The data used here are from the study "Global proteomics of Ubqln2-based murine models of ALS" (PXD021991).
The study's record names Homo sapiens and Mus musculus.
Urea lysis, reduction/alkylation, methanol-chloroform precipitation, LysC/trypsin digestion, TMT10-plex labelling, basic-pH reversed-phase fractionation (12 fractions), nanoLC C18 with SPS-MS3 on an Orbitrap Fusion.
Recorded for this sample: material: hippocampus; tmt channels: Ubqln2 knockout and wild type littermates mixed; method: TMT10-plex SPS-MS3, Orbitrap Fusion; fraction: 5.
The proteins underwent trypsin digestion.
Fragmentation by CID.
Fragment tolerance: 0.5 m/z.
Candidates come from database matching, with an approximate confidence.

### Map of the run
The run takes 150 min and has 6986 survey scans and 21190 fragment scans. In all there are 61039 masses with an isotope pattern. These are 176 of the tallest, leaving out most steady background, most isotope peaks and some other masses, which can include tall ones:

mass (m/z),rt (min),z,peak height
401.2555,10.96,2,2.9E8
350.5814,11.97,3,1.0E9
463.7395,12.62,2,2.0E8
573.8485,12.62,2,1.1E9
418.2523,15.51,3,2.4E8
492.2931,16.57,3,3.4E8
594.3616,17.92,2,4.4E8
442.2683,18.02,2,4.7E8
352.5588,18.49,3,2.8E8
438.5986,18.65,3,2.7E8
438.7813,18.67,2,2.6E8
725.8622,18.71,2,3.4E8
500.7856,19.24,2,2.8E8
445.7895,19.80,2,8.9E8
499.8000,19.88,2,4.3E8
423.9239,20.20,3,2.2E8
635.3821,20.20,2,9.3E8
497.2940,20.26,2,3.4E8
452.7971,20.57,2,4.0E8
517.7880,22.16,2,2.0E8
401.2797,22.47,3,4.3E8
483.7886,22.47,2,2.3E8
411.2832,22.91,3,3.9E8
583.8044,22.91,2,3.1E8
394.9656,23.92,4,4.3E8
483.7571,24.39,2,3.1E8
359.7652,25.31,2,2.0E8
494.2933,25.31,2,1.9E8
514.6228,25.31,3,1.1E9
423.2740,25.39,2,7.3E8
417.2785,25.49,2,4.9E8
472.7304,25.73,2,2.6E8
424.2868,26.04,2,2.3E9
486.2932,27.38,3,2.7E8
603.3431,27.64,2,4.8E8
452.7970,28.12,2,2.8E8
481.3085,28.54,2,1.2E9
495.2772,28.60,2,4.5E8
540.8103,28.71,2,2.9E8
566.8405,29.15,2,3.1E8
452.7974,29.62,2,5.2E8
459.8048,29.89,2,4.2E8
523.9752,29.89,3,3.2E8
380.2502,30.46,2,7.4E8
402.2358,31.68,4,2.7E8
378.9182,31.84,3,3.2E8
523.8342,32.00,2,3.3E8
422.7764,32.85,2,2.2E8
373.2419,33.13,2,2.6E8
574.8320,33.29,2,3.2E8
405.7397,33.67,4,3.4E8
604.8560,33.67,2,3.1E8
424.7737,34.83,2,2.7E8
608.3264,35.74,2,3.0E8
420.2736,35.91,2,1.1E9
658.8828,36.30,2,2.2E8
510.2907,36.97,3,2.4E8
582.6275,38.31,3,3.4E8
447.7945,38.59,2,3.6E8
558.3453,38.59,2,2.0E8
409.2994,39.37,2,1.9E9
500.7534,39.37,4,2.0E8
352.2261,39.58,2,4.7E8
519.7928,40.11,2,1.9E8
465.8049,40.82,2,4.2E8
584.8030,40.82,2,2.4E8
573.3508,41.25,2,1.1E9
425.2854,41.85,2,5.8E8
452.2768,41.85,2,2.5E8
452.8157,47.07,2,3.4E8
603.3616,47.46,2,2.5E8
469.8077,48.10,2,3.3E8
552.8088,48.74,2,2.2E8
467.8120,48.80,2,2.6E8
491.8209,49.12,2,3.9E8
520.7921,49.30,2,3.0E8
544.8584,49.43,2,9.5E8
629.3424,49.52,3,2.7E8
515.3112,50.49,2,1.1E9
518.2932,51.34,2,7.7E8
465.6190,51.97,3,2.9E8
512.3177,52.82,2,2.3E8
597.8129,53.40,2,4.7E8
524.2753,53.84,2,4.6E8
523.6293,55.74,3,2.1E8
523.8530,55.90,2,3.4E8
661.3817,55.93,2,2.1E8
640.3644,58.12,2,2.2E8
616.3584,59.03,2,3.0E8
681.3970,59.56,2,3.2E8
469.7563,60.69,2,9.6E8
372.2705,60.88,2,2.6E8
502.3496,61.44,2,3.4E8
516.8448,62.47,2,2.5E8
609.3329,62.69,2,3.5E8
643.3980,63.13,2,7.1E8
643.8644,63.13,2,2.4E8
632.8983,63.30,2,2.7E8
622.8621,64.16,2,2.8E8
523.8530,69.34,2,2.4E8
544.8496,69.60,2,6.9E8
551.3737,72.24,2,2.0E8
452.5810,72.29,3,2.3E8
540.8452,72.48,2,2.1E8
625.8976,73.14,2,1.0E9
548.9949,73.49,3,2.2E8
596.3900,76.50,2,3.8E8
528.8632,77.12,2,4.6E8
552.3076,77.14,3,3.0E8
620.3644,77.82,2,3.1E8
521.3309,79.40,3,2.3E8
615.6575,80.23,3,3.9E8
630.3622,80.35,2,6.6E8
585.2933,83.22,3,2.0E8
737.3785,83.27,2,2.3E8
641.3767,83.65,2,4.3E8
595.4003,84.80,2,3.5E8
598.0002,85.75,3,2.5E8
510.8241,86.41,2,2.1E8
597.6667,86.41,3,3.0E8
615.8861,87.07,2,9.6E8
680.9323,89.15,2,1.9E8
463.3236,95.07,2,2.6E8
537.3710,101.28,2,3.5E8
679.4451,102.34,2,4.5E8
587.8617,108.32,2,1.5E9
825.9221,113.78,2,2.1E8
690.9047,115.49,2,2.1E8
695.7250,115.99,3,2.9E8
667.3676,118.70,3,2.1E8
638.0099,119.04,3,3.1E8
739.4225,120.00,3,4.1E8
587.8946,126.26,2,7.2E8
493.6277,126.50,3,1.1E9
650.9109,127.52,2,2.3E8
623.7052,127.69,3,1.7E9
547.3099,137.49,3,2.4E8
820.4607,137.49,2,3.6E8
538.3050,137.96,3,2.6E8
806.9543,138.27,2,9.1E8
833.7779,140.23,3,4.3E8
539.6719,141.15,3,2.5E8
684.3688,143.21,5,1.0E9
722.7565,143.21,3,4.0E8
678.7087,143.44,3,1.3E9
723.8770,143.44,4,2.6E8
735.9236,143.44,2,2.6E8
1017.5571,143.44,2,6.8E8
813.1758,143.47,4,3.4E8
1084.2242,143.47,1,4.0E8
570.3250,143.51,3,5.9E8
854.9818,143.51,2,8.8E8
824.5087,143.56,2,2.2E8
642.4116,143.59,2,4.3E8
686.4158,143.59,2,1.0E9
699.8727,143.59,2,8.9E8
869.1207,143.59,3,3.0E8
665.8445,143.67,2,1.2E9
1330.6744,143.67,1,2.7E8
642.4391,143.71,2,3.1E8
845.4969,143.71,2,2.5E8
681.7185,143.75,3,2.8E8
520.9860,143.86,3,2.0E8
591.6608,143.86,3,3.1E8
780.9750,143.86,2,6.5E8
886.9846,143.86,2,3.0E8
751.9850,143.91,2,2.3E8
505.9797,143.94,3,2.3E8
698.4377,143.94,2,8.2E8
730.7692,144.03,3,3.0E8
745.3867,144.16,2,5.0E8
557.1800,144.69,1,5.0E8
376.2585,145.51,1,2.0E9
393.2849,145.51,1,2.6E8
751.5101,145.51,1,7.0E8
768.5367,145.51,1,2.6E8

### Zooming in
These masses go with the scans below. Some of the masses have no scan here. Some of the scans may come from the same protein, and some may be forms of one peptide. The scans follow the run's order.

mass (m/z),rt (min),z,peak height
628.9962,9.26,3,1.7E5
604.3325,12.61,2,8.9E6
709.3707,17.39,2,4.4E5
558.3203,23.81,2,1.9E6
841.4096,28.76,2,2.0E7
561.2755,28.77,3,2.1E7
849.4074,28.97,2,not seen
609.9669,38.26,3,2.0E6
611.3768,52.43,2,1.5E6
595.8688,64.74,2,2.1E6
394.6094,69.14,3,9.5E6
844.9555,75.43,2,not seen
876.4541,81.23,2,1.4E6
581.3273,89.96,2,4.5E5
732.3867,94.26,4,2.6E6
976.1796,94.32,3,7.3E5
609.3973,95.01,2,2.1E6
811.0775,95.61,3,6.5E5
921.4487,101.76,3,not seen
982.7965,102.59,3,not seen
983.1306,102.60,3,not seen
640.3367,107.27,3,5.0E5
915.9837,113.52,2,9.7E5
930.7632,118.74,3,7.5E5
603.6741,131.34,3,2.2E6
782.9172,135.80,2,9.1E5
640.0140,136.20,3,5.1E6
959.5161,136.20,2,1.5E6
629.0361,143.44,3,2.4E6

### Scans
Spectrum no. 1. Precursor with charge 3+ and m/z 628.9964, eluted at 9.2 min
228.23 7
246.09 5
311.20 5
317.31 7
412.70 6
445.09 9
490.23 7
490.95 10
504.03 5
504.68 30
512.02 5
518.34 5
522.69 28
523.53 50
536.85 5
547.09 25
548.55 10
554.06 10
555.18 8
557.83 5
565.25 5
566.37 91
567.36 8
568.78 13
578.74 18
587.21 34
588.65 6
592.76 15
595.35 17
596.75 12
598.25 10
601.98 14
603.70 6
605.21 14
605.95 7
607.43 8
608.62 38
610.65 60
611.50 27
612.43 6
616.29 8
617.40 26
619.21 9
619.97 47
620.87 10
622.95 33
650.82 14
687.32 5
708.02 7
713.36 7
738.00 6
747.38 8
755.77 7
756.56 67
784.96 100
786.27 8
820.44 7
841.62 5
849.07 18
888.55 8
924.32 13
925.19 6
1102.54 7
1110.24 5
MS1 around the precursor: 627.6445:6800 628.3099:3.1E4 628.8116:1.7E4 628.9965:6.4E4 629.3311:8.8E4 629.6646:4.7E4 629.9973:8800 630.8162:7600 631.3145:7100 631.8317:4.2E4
Matched peaks: [(228.23, "b3-18"), (246.09, "b3"), (317.31, "b4"), (445.09, "y6^2"), (504.68, "y11^3 or y2"), (566.37, "y14^3"), (587.21, "y8^2"), (595.35, "y15^3"), (605.21, "y3"), (622.95, "precursor-18^3"), (650.82, "y9^2"), (708.02, "y10^2"), (713.36, "b8"), (756.56, "y11^2"), (784.96, "y12^2"), (820.44, "y13^2"), (849.07, "y14^2"), (888.55, "y6")]
Potential peptides:
1. TSGAGPNQQRPGETQK[+229.1629] - very high, 99%
Source protein: E3 ubiquitin-protein ligase RNF25 (Rnf25, Q9QZR0)

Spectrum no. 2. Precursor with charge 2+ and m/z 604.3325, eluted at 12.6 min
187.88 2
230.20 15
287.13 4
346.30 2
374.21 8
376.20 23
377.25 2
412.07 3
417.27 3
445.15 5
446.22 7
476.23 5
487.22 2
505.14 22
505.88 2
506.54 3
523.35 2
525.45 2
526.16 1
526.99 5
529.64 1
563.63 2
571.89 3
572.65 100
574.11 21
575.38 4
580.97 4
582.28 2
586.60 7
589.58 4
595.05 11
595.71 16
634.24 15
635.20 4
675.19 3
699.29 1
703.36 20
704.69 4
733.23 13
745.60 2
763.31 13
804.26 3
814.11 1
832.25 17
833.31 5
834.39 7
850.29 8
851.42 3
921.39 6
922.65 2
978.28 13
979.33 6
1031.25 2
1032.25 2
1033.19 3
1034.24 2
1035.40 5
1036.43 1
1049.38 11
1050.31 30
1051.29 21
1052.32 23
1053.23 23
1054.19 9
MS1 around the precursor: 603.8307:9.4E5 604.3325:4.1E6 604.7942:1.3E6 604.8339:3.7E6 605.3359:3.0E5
Matched peaks: [(287.13, "b1"), (374.21, "b2"), (376.20, "y1"), (377.25, "y1 M+1"), (417.27, "a3"), (445.15, "b3"), (505.14, "y2"), (574.11, "b4"), (595.05, "precursor-18^2"), (634.24, "y3"), (635.20, "y3 M+1"), (675.19, "a5"), (703.36, "b5"), (763.31, "y4"), (804.26, "a6"), (832.25, "b6"), (833.31, "b6 M+1"), (834.39, "y5"), (921.39, "y6")]
Potential peptides:
1. [+229.1629]-GSAEEEK[+229.1629] - very high, 99%
Source protein: Spermatogenesis-defective protein 39 homolog (Vipas39, Q8BGQ1)

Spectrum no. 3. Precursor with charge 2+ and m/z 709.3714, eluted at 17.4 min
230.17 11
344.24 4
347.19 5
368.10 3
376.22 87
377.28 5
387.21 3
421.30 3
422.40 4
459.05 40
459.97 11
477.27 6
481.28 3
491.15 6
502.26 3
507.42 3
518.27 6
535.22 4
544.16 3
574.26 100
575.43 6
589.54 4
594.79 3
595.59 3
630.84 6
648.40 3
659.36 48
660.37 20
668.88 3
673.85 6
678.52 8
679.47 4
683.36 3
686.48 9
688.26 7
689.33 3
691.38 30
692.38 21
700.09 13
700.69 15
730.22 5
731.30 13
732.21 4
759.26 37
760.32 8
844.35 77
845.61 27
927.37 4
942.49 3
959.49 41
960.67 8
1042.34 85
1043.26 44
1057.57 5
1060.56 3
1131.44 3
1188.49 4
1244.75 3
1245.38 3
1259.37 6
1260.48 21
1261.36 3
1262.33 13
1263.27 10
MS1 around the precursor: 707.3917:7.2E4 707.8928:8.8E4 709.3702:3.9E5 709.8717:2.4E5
Matched peaks: [(344.24, "b2"), (376.22, "y1"), (377.28, "y1 M+1"), (459.05, "b3"), (459.97, "b3 M+1"), (491.15, "y2"), (574.26, "b4"), (575.43, "b4 M+1"), (659.36, "y4"), (660.37, "y4 M+1"), (688.26, "b6"), (689.33, "b6 M+1"), (700.09, "precursor-18^2"), (730.22, "y5"), (731.30, "a7"), (759.26, "b7"), (760.32, "b7 M+1"), (844.35, "y7"), (927.37, "b9"), (942.49, "y8-17"), (959.49, "y8"), (960.67, "y8 M+1"), (1042.34, "b10"), (1043.26, "b10 M+1"), (1057.57, "y9-17"), (1131.44, "y10")]
Potential peptides:
1. [+229.1629]-GGDDGGAPADK[+229.1629] - very high, 99%
Source protein: WD repeat-containing protein 81 (Wdr81, Q5ND34)

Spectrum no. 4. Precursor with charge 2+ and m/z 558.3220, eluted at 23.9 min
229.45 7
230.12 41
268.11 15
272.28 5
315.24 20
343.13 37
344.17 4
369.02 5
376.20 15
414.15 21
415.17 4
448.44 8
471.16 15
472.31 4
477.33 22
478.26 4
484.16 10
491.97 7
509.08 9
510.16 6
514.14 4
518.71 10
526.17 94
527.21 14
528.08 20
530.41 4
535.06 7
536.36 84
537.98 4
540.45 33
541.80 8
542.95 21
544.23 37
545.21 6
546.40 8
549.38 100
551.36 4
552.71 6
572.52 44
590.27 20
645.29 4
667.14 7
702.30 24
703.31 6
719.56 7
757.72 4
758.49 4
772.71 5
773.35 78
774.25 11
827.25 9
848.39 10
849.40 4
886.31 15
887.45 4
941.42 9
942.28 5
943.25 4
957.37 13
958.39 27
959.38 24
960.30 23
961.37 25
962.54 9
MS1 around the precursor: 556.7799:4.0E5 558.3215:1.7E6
Matched peaks: [(315.24, "a1"), (343.13, "b1"), (414.15, "b2"), (415.17, "b2 M+1"), (471.16, "b3"), (472.31, "b3 M+1"), (544.23, "y6"), (545.21, "y6 M+1"), (549.38, "precursor-18^2"), (572.52, "b4"), (645.29, "y7"), (702.30, "y8"), (703.31, "y8 M+1"), (773.35, "y9"), (774.25, "y9 M+1"), (827.25, "b7"), (941.42, "b9"), (942.28, "b9 M+1")]
Potential peptides:
1. [+229.1629]-IAGTPGTGGR - very high, 99%
Source protein: Transcription initiation factor TFIID subunit 12 (Taf12, Q8VE65)

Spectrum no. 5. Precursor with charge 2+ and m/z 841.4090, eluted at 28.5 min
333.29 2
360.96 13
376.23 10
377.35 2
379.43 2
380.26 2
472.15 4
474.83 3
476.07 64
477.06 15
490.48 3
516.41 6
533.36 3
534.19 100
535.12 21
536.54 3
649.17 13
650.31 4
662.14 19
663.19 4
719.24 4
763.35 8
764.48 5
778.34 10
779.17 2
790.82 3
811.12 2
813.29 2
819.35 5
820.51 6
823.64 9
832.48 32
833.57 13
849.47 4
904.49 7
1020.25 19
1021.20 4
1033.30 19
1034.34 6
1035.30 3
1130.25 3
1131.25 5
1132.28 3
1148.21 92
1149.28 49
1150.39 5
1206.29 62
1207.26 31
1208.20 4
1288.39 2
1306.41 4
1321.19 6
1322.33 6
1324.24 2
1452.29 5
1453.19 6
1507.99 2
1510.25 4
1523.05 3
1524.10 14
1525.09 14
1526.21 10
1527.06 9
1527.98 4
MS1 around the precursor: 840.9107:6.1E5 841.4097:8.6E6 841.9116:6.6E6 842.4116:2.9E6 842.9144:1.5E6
Matched peaks: [(360.96, "b1"), (376.23, "y1"), (377.35, "y1 M+1"), (476.07, "b2"), (534.19, "y3"), (535.12, "y3 M+1"), (649.17, "y4"), (650.31, "y4 M+1"), (662.14, "b4"), (663.19, "b4 M+1"), (719.24, "b5"), (778.34, "y5"), (779.17, "y5 M+1"), (832.48, "precursor-18^2"), (849.47, "y6"), (1020.25, "y8"), (1021.20, "y8 M+1"), (1033.30, "b8"), (1034.34, "b8 M+1"), (1130.25, "b9-18"), (1148.21, "b9"), (1206.29, "y10"), (1207.26, "y10 M+1"), (1288.39, "b11-18"), (1306.41, "b11")]
Potential peptides:
1. [+229.1629]-MDGEGNAEDGTK[+229.1629] - very high, 99%
Source protein: Sodium channel regulatory subunit beta-2 (Scn2b, Q56A07)

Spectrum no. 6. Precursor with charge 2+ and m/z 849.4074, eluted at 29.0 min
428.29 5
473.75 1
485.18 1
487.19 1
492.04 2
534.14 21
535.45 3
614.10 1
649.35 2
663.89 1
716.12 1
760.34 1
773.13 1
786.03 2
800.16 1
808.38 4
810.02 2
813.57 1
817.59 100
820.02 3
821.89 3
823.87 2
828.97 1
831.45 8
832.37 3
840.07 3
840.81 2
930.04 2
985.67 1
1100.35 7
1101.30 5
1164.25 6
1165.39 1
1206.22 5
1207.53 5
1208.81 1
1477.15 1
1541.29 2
Against scan 5, this peptide measures about 16.00 Da heavier. Recurring here: that scan's y3. Moved by the same mass: scan 5's b2 to 492.04, b9 to 1164.25.
Matched peaks: [(492.04, "b2"), (534.14, "y3"), (831.45, "y6-18"), (832.37, "y6-18 M+1"), (1164.25, "b9"), (1165.39, "b9 M+1")]
Potential peptides:
1. [+229.1629]-M[+15.9949]DGEGNAEDGTK[+229.1629] - high, 90%
Source protein: Sodium channel regulatory subunit beta-2 (Scn2b, Q56A07)

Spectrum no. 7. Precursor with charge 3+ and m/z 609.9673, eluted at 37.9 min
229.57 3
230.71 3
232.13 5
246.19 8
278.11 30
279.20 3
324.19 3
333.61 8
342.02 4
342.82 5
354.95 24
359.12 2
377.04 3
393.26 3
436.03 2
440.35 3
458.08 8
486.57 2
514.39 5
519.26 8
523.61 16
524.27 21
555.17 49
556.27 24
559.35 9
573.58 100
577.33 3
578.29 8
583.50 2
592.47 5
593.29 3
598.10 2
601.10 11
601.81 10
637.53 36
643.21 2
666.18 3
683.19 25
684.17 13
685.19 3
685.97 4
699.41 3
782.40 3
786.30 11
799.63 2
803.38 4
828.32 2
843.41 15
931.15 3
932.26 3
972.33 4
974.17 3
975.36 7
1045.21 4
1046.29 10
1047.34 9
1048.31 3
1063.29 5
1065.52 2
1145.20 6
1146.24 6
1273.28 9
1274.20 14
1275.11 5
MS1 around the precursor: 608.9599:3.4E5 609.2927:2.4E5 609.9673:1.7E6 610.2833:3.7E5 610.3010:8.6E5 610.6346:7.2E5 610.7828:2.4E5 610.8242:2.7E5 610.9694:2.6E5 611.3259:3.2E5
Matched peaks: [(229.57, "y4^2"), (232.13, "y2"), (278.11, "y5^2"), (342.02, "y6^2"), (458.08, "y4"), (523.61, "b7^2"), (555.17, "y5"), (556.27, "y5 M+1"), (573.58, "b8^2"), (637.53, "b9^2"), (643.21, "b4"), (666.18, "y6-17"), (683.19, "y6"), (684.17, "y6 M+1"), (782.40, "y7"), (786.30, "b5-17"), (803.38, "b5"), (1046.29, "b7")]
Potential peptides:
1. [+229.1629]-VGQEC[+57.0215]QDVQPPEGR - very high, 99%
Source protein: Pleckstrin homology domain-containing family B member 1 (Plekhb1, Q9QYE9)

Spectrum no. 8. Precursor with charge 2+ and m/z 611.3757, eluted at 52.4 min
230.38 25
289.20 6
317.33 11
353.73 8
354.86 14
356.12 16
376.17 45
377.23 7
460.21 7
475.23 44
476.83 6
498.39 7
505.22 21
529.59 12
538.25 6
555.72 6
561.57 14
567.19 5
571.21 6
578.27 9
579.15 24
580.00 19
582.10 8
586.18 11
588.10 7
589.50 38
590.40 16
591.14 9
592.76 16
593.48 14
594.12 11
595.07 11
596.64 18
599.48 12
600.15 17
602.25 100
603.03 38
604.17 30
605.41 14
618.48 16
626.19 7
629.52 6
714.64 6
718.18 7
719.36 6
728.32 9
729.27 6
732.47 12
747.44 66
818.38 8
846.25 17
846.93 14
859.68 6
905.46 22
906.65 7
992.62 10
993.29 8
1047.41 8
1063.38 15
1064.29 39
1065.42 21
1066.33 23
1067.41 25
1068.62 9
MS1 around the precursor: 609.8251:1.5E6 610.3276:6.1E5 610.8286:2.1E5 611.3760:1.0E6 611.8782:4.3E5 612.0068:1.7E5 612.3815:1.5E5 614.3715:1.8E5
Matched peaks: [(289.20, "a1"), (317.33, "b1"), (376.17, "y1 or a2"), (475.23, "y2"), (505.22, "b3"), (600.15, "b4-18"), (602.25, "precursor-18^2"), (747.44, "b5"), (818.38, "y5"), (846.25, "b6"), (905.46, "y6"), (906.65, "y6 M+1")]
Potential peptides:
1. [+229.1629]-SSTLEVK[+229.1629] - very high, 99%
Source protein: Transcription initiation factor TFIID subunit 12 (Taf12, Q8VE65)

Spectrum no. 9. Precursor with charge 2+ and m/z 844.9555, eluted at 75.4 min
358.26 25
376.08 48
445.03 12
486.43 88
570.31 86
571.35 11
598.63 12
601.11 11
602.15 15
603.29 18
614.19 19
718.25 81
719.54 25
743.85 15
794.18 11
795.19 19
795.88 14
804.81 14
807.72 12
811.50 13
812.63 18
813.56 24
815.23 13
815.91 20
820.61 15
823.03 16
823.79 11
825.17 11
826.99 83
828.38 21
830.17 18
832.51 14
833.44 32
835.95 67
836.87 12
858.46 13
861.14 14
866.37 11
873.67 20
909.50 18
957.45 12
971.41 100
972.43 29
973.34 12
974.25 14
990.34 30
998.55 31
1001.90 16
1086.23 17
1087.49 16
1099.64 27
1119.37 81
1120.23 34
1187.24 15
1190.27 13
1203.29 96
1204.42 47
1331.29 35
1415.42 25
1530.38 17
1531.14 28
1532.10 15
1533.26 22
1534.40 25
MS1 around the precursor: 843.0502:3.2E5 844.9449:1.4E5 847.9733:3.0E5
Matched peaks: [(358.26, "b1"), (445.03, "b2"), (486.43, "y8^2 or y4"), (601.11, "y5"), (603.29, "b4"), (718.25, "b5"), (835.95, "precursor-18^2"), (858.46, "y7"), (971.41, "y8"), (972.43, "y8 M+1"), (1086.23, "y9"), (1203.29, "b9"), (1204.42, "b9 M+1"), (1331.29, "y12"), (1415.42, "b11")]
Potential peptides:
1. [+229.1629]-QSGTDLQEDVIVR - very high, 99%
Source protein: Unconventional myosin-IXa (Myo9a, Q8C170)

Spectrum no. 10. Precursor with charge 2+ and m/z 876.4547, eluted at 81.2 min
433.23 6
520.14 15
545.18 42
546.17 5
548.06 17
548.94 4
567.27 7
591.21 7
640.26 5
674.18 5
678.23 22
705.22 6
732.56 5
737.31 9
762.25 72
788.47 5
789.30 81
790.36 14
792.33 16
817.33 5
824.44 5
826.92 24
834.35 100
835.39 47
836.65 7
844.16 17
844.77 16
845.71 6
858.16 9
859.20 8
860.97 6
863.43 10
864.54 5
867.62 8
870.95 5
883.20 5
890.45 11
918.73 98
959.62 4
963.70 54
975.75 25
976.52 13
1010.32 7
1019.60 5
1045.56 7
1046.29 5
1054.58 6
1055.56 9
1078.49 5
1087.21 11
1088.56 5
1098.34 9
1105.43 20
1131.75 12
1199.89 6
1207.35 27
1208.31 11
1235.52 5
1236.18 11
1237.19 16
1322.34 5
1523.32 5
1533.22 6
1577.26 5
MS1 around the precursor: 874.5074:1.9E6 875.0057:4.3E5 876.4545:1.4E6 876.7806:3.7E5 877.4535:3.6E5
Matched peaks: [(545.18, "b3"), (546.17, "b3 M+1"), (640.26, "y6"), (674.18, "b4"), (737.31, "y7"), (789.30, "b5"), (790.36, "b5 M+1"), (817.33, "y8-17"), (834.35, "y8"), (835.39, "y8 M+1"), (890.45, "a6"), (963.70, "y9"), (1078.49, "y10"), (1207.35, "y11"), (1208.31, "y11 M+1"), (1322.34, "y12")]
Potential peptides:
1. [+229.1629]-SLDEDEPPPSPLAR - very high, 99%
Source protein: Sterile alpha motif domain-containing protein 14 (Samd14, Q8K070)

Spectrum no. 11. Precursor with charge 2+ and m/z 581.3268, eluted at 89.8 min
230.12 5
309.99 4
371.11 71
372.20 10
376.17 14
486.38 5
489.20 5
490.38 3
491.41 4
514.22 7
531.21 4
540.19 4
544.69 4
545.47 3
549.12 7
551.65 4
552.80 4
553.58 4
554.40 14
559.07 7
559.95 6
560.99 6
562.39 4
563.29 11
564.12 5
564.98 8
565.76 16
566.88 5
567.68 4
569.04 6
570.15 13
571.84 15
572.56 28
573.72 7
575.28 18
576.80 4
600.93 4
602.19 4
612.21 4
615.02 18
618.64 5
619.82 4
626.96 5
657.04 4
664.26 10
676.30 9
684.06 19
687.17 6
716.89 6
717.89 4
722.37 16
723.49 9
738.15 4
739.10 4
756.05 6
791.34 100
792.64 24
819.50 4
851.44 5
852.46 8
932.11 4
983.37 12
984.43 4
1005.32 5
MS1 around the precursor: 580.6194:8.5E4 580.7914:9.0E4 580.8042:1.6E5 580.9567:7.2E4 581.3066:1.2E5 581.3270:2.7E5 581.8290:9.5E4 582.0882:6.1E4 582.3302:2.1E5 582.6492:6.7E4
Matched peaks: [(371.11, "y3"), (572.56, "precursor-18^2"), (615.02, "y5"), (676.30, "b4"), (791.34, "b5")]
Potential peptides:
1. [+229.1629]-LGFEDPVR - high, 85%
2. anything else - very low, 15%
Source protein: PH domain leucine-rich repeat-containing protein phosphatase 2 (Phlpp2, Q8BXA7)

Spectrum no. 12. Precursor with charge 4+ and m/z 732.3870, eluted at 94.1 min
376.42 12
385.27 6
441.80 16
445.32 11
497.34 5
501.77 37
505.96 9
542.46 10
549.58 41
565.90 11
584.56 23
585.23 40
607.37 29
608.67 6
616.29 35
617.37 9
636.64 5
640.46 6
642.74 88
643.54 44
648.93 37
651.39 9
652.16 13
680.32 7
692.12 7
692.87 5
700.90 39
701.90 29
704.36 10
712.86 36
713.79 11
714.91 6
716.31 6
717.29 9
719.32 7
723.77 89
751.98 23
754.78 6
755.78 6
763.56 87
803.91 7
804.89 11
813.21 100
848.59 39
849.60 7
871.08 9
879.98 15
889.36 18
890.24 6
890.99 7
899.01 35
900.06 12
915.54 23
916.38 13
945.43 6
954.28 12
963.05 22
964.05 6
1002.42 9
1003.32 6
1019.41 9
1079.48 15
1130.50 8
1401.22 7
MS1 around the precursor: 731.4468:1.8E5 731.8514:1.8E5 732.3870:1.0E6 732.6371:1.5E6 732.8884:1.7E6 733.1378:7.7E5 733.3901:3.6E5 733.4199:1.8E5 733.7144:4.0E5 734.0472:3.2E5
Matched peaks: [(376.42, "y1"), (385.27, "y4^2"), (441.80, "y5^2"), (445.32, "b5^2"), (505.96, "y6^2"), (542.46, "y12^3"), (549.58, "y7^2"), (565.90, "b7^2 or y13^3"), (585.23, "y8^2"), (642.74, "y15^3"), (648.93, "y9^2"), (680.32, "y16^3"), (712.86, "y10^2"), (751.98, "b11^2"), (763.56, "y11^2"), (813.21, "y12^2"), (848.59, "y13^2"), (871.08, "b13-18^2"), (879.98, "b13^2"), (889.36, "b5"), (890.24, "b5 M+1"), (899.01, "y14^2"), (915.54, "b14^2"), (963.05, "y15^2"), (1002.42, "b6"), (1003.32, "b6 M+1"), (1019.41, "y16^2"), (1079.48, "b17^2 or y7-18"), (1130.50, "b7")]
Potential peptides:
1. [+229.1629]-C[+57.0215]QNEQLQTAVTQQASQIQQHK[+229.1629] - very high, 99%
Source protein: General vesicular transport factor p115 (Uso1, Q9Z1Z0)

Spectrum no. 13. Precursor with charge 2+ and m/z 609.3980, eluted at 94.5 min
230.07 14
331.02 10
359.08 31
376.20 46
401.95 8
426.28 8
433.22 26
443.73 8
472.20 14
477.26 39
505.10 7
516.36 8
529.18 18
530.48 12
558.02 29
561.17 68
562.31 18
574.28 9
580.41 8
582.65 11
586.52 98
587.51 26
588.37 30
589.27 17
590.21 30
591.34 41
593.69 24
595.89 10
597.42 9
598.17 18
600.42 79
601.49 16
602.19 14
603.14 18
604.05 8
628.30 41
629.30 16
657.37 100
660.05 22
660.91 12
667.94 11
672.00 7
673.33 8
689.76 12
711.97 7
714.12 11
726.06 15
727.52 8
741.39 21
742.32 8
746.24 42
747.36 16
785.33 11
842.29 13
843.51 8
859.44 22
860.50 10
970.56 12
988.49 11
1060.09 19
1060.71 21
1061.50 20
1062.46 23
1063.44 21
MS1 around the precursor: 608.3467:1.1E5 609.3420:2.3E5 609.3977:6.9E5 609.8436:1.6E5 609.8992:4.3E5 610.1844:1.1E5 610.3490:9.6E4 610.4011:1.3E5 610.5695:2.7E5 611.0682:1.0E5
Matched peaks: [(376.20, "y1"), (472.20, "b2"), (477.26, "y2"), (529.18, "b3"), (590.21, "y3"), (600.42, "precursor-18^2"), (628.30, "b4"), (629.30, "b4 M+1"), (741.39, "b5"), (742.32, "b5 M+1"), (746.24, "y5"), (747.36, "y5 M+1")]
Potential peptides:
1. [+229.1629]-LEGVITK[+229.1629] - low, 55%
2. anything else - low, 45%
Source protein: General vesicular transport factor p115 (Uso1, Q9Z1Z0) (or a close relative), if the peptide is right

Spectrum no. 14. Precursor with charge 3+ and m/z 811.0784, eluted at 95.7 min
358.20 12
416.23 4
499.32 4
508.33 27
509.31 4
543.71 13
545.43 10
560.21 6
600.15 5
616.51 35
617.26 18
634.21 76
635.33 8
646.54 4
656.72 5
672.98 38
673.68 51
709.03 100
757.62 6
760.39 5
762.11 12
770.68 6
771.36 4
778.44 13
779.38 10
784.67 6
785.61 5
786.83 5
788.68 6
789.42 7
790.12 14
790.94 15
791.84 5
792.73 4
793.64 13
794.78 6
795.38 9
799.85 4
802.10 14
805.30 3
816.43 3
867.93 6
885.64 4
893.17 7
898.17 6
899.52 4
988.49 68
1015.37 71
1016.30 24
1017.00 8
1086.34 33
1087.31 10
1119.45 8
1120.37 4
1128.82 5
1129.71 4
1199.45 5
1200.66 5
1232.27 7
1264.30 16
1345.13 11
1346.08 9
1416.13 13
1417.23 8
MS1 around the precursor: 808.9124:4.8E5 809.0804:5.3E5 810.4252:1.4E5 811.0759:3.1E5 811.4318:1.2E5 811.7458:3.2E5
Matched peaks: [(416.23, "y3"), (508.33, "y9^2"), (543.71, "y10^2"), (600.15, "y11^2"), (616.51, "b10^2"), (656.72, "y12^2"), (673.68, "b11^2"), (709.03, "b12^2"), (778.44, "b6"), (893.17, "b7"), (1015.37, "y9"), (1016.30, "y9 M+1"), (1086.34, "y10"), (1087.31, "y10 M+1"), (1119.45, "b9"), (1120.37, "b9 M+1"), (1199.45, "y11")]
Potential peptides:
1. [+229.1629]-GTDSTSDPELIAPDTSQALQR - high, 90%
Source protein: NAC-alpha domain-containing protein 1 (Nacad, Q5SWP3)

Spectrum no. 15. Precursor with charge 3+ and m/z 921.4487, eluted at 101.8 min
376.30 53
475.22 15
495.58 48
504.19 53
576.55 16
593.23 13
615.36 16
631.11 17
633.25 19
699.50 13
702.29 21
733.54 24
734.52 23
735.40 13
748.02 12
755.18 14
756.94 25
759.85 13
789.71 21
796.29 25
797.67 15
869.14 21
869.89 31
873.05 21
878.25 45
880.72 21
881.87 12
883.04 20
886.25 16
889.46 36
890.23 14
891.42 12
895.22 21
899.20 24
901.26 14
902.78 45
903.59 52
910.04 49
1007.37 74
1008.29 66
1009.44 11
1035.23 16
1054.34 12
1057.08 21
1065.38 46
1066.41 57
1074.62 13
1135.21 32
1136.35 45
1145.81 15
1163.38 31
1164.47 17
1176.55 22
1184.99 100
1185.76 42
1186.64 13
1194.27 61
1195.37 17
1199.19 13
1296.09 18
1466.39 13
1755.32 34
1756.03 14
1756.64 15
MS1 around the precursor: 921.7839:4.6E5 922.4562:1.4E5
Matched peaks: [(376.30, "y1"), (475.22, "y2"), (504.19, "y7^2"), (631.11, "b3"), (633.25, "y4"), (699.50, "y10^2"), (702.29, "b4"), (733.54, "b12^2"), (756.94, "y11^2"), (796.29, "y5"), (869.14, "b14-18^2"), (878.25, "b14^2"), (1007.37, "y7"), (1065.38, "b17^2"), (1066.41, "y18^2"), (1136.35, "y8"), (1163.38, "b9"), (1164.47, "b9 M+1"), (1184.99, "b20-18^2"), (1194.27, "b20^2"), (1466.39, "b12")]
Potential peptides:
1. [+229.1629]-QSWASSSSLSDTC[+57.0215]EPNYGTVK[+229.1629] - very high, 99%
Source protein: Rap guanine nucleotide exchange factor (GEF) 6 (Rapgef6, Q5NCJ1)

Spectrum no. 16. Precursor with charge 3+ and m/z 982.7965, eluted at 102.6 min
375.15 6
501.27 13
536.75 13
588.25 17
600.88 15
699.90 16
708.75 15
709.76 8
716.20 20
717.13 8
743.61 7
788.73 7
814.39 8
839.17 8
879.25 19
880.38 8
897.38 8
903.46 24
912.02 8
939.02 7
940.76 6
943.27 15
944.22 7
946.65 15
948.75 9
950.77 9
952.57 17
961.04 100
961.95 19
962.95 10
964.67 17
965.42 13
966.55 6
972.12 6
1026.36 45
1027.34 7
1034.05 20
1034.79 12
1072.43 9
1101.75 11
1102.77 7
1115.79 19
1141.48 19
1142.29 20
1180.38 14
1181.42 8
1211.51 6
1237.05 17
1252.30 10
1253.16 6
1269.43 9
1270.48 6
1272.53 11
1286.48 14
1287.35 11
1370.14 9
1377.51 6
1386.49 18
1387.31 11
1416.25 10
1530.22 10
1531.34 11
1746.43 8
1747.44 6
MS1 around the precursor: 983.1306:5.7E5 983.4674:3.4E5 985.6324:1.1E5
Matched peaks: [(375.15, "y3"), (501.27, "b2"), (536.75, "b7^2"), (588.25, "y5"), (600.88, "b8^2"), (708.75, "b10^2"), (716.20, "y6"), (717.13, "y6 M+1"), (788.73, "b11^2"), (814.39, "b5"), (839.17, "b12^2"), (879.25, "y7"), (880.38, "y7 M+1"), (903.46, "b13^2"), (943.27, "b6"), (944.22, "b6 M+1"), (961.04, "b14^2"), (1026.36, "y8"), (1027.34, "y8 M+1"), (1034.79, "b15^2"), (1072.43, "b7"), (1115.79, "b16^2"), (1141.48, "y9"), (1180.38, "b17^2"), (1237.05, "b18^2"), (1269.43, "y10"), (1286.48, "b19^2"), (1377.51, "b21-18^2"), (1386.49, "b21^2"), (1746.43, "y14"), (1747.44, "y14 M+1")]
Potential peptides:
1. [+229.1629]-RDLSIEEQSEC[+57.0215]TQDFYQNVAER - very high, 99%
Source protein: Rab5 GDP/GTP exchange factor (Rabgef1, Q9JM13)

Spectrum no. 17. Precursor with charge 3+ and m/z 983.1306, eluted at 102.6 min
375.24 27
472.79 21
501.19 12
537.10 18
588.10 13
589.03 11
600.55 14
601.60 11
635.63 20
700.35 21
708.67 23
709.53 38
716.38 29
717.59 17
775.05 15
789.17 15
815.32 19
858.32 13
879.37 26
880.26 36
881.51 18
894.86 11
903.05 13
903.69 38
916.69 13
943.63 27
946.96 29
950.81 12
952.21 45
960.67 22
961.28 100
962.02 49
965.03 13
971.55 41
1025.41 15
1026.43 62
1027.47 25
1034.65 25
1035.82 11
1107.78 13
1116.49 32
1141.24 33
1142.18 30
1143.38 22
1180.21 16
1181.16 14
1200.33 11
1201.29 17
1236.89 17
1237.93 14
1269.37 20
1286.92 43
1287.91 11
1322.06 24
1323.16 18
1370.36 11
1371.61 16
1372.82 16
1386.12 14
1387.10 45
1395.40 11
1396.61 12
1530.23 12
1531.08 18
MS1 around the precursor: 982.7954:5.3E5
Matched peaks: [(375.24, "y3"), (501.19, "b2"), (537.10, "b7^2"), (588.10, "y5"), (716.38, "y6"), (789.17, "b11^2"), (879.37, "y7"), (903.69, "b13^2"), (943.63, "b6"), (952.21, "b14-18^2"), (961.28, "b14^2"), (1025.41, "b15-18^2"), (1026.43, "y8"), (1027.47, "y8 M+1"), (1034.65, "b15^2"), (1116.49, "b16^2"), (1141.24, "y9"), (1142.18, "y9 M+1"), (1180.21, "b17^2"), (1269.37, "y10"), (1286.92, "b19^2"), (1322.06, "b20^2"), (1387.10, "b21^2")]
Potential peptides:
1. [+229.1629]-RDLSIEEQSEC[+57.0215]TQDFYQNVAER via the M+1 peak - very high, 98%
Source protein: Rab5 GDP/GTP exchange factor (Rabgef1, Q9JM13)

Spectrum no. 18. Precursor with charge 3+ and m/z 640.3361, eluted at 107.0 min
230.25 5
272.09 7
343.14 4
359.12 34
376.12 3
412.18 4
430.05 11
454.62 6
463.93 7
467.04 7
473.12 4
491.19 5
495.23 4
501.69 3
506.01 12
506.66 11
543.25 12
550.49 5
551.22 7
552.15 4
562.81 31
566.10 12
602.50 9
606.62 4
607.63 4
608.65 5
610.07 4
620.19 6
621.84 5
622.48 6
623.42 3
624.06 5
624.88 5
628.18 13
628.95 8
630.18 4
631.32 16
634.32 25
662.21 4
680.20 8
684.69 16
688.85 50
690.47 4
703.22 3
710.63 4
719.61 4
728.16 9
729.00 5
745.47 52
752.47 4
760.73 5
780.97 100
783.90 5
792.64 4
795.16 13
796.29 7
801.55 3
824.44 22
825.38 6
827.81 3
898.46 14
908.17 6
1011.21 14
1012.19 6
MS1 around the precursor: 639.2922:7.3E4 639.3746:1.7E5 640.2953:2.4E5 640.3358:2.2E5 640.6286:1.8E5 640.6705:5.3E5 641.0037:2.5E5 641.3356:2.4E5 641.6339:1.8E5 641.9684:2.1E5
Matched peaks: [(343.14, "b1"), (359.12, "y3"), (412.18, "y4-18"), (430.05, "y4"), (495.23, "b7^2"), (543.25, "y5"), (566.10, "b8-18^2"), (634.32, "precursor-18^3"), (688.85, "b10^2"), (745.47, "b11^2"), (780.97, "b12^2"), (824.44, "b13^2")]
Potential peptides:
1. [+229.1629]-IVMGEETC[+57.0215]QVIASPR - high, 90%
Source protein: NAC-alpha domain-containing protein 1 (Nacad, Q5SWP3)

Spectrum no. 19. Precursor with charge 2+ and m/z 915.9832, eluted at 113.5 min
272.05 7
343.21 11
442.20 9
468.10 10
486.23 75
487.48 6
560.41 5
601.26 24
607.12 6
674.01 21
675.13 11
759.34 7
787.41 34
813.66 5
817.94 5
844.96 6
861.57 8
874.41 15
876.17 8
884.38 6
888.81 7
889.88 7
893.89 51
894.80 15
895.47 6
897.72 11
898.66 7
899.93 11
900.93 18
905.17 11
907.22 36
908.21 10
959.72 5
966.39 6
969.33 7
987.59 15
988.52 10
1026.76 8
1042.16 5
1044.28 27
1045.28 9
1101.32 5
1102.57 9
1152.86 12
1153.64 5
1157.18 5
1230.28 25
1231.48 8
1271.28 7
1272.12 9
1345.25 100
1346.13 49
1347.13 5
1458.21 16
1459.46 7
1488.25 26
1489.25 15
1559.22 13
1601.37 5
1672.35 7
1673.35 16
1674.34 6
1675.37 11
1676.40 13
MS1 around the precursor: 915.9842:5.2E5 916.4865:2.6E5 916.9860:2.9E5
Matched peaks: [(272.05, "y2"), (343.21, "b1"), (468.10, "y4-18"), (486.23, "y4"), (560.41, "b3"), (601.26, "y5"), (674.01, "b4"), (675.13, "b4 M+1"), (759.34, "a5"), (787.41, "b5"), (874.41, "b6"), (907.22, "precursor-18^2"), (969.33, "b7-18"), (987.59, "b7"), (988.52, "b7 M+1"), (1044.28, "y9"), (1045.28, "y9 M+1"), (1101.32, "b8"), (1345.25, "b10"), (1346.13, "b10 M+1")]
Potential peptides:
1. [+229.1629]-LGC[+57.0215]NISINEDITPR - very high, 99%
Source protein: AMSH-like protease (Stambpl1, Q76N33)

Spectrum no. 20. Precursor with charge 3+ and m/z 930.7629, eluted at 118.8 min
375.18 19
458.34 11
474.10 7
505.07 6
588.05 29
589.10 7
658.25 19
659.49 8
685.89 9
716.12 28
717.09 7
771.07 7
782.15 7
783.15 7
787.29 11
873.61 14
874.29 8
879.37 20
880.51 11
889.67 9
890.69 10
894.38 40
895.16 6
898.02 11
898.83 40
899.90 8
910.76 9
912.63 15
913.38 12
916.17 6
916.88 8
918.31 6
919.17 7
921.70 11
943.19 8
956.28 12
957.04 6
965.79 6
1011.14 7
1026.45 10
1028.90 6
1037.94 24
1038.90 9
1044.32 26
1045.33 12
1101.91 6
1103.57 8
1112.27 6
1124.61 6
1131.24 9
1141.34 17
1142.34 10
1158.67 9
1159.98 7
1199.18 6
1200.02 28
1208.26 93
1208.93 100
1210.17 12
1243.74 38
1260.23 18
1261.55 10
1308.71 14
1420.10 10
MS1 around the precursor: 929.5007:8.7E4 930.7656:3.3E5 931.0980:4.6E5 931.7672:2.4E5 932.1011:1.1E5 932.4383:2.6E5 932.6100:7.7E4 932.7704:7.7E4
Against scan 16, the neutral mass is about 156.10 Da lighter. The peaks in common include that scan's y3, y5, y6, y7 and y9. Shifted by that mass, divided by the ion's charge: that scan's b5 to 658.25 (b4 here), b6 to 787.29 (b5 here), b7 to 916.17 (b6 here), b15^2 to 956.28 (b14^2 here), b16^2 to 1037.94 (b15^2 here).
Matched peaks: [(375.18, "y3"), (474.10, "y4"), (588.05, "y5"), (589.10, "y5 M+1"), (658.25, "b4"), (685.89, "y11^2"), (716.12, "y6"), (717.09, "y6 M+1"), (787.29, "b5"), (873.61, "y14^2 or b13-18^2"), (879.37, "y7"), (880.51, "y7 M+1"), (916.17, "b6"), (956.28, "b14^2"), (1026.45, "y8 or b7-18"), (1028.90, "b15-18^2"), (1037.94, "b15^2"), (1044.32, "b7"), (1045.33, "b7 M+1"), (1101.91, "b16^2"), (1131.24, "b8"), (1141.34, "y9"), (1142.34, "y9 M+1"), (1158.67, "b17^2 or y19-17^2"), (1208.93, "b18^2"), (1243.74, "b19^2"), (1308.71, "b20^2")]
Potential peptides:
1. [+229.1629]-DLSIEEQSEC[+57.0215]TQDFYQNVAER - very high, 99%
Source protein: Rab5 GDP/GTP exchange factor (Rabgef1, Q9JM13)

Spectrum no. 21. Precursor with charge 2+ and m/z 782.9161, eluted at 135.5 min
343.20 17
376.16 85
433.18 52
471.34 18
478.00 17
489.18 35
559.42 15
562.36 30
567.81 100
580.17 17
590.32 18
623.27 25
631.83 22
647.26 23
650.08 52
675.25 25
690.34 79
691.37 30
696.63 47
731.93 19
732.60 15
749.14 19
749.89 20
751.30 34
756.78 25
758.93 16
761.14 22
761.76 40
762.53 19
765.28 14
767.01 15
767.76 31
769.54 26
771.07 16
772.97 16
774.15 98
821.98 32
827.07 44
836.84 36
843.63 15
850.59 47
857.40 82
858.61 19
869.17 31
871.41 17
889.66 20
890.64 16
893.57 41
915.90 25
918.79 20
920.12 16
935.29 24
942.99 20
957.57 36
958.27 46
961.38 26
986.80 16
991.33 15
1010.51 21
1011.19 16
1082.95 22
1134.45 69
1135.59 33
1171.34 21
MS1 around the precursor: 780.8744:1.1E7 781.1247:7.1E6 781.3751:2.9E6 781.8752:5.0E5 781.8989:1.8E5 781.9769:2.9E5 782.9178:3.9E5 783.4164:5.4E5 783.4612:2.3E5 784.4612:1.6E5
Matched peaks: [(376.16, "y1"), (489.18, "y2"), (567.81, "y8^2"), (631.83, "y9^2"), (675.25, "b5"), (690.34, "y4"), (691.37, "y4 M+1"), (696.63, "y10^2"), (774.15, "precursor-18^2"), (1134.45, "y8"), (1135.59, "y8 M+1"), (1171.34, "b10-18")]
Potential peptides:
1. [+42.0106]-MEQPFTVNSLK[+229.1629] - very high, 99%
Source protein: AMSH-like protease (Stambpl1, Q76N33)

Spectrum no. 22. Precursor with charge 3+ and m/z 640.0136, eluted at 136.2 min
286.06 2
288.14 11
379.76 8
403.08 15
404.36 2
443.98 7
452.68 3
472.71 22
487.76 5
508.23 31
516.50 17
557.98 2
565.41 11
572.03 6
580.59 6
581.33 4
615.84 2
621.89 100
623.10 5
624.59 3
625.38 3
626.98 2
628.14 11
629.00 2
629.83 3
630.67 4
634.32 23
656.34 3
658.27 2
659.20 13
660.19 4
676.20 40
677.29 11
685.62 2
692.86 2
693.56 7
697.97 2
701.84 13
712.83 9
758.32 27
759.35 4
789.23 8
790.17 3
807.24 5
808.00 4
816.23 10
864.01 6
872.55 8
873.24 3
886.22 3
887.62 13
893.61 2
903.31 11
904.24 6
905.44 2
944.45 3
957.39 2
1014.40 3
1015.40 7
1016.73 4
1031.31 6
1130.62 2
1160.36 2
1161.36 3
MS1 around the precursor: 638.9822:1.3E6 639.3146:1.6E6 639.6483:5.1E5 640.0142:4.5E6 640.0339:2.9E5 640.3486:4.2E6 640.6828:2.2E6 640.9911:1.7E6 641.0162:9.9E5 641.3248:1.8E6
Matched peaks: [(288.14, "y2"), (379.76, "b5^2"), (403.08, "y3"), (472.71, "b7^2"), (487.76, "y8^2"), (508.23, "b8^2"), (516.50, "y9^2"), (565.41, "b9^2"), (580.59, "y10^2"), (621.89, "b10^2"), (658.27, "y5-18"), (659.20, "b4 or y5-17"), (676.20, "y5"), (677.29, "y5 M+1"), (701.84, "b11^2"), (758.32, "b5"), (759.35, "b5 M+1"), (789.23, "y6"), (790.17, "y6 M+1"), (816.23, "b13^2"), (903.31, "y7"), (904.24, "y7 M+1"), (944.45, "b7"), (957.39, "y8-17"), (1014.40, "y9-17"), (1015.40, "b8"), (1031.31, "y9"), (1160.36, "y10")]
Potential peptides:
1. [+229.1629]-NTTLVEGANLC[+57.0215]LDLR - very high, 99%
Source protein: Neuronal membrane glycoprotein M6-a (Gpm6a, P35802)

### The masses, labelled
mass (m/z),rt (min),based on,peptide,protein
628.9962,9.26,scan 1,TSGAGPNQQRPGETQK[+229.1629],Rnf25
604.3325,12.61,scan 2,[+229.1629]-GSAEEEK[+229.1629],Vipas39
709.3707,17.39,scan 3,[+229.1629]-GGDDGGAPADK[+229.1629],Wdr81
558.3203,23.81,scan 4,[+229.1629]-IAGTPGTGGR,Taf12
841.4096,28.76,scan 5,[+229.1629]-MDGEGNAEDGTK[+229.1629],Scn2b
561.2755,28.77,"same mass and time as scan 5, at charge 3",[+229.1629]-MDGEGNAEDGTK[+229.1629],Scn2b
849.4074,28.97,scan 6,[+229.1629]-M[+15.9949]DGEGNAEDGTK[+229.1629],Scn2b
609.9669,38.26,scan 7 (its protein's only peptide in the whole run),[+229.1629]-VGQEC[+57.0215]QDVQPPEGR,Plekhb1 (rests on one peptide)
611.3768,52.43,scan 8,[+229.1629]-SSTLEVK[+229.1629],Taf12
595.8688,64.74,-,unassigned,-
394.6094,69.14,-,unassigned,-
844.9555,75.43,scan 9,[+229.1629]-QSGTDLQEDVIVR,Myo9a
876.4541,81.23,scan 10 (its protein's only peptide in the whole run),[+229.1629]-SLDEDEPPPSPLAR,Samd14 (rests on one peptide)
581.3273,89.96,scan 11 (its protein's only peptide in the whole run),[+229.1629]-LGFEDPVR,Phlpp2 (rests on one peptide)
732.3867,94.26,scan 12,[+229.1629]-C[+57.0215]QNEQLQTAVTQQASQIQQHK[+229.1629],Uso1
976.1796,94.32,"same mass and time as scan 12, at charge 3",[+229.1629]-C[+57.0215]QNEQLQTAVTQQASQIQQHK[+229.1629],Uso1
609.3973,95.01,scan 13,[+229.1629]-LEGVITK[+229.1629] (uncertain),"Uso1 (or a close relative), if the peptide is right"
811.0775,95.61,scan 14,[+229.1629]-GTDSTSDPELIAPDTSQALQR,Nacad
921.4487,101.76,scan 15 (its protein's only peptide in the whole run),[+229.1629]-QSWASSSSLSDTC[+57.0215]EPNYGTVK[+229.1629],Rapgef6 (rests on one peptide)
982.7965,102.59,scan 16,[+229.1629]-RDLSIEEQSEC[+57.0215]TQDFYQNVAER,Rabgef1
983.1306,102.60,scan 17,[+229.1629]-RDLSIEEQSEC[+57.0215]TQDFYQNVAER via the M+1 peak,Rabgef1
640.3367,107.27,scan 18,[+229.1629]-IVMGEETC[+57.0215]QVIASPR,Nacad
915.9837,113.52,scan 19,[+229.1629]-LGC[+57.0215]NISINEDITPR,Stambpl1
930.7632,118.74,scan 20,[+229.1629]-DLSIEEQSEC[+57.0215]TQDFYQNVAER,Rabgef1
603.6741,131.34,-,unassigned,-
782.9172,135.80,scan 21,[+42.0106]-MEQPFTVNSLK[+229.1629],Stambpl1
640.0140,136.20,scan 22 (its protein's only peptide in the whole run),[+229.1629]-NTTLVEGANLC[+57.0215]LDLR,Gpm6a (rests on one peptide)
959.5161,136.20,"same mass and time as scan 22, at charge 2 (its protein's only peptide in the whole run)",[+229.1629]-NTTLVEGANLC[+57.0215]LDLR,Gpm6a (rests on one peptide)
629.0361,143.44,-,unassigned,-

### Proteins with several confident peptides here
- Scans 4 and 8: 2 peptides of Transcription initiation factor TFIID subunit 12 (Taf12, Q8VE65). These scans cover residues 40-49 and 108-114 of its 161 residues.
- Scans 14 and 18: 2 peptides of NAC-alpha domain-containing protein 1 (Nacad, Q5SWP3). These scans cover residues 186-200 and 868-888 of its 1504 residues.
- Scans 16, 17 and 20: 2 peptides of Rab5 GDP/GTP exchange factor (Rabgef1, Q9JM13). These scans cover residues 171-192 of its 491 residues.
- Scans 19 and 21: 2 peptides of AMSH-like protease (Stambpl1, Q76N33). These scans cover residues 1-11 and 36-49 of its 436 residues.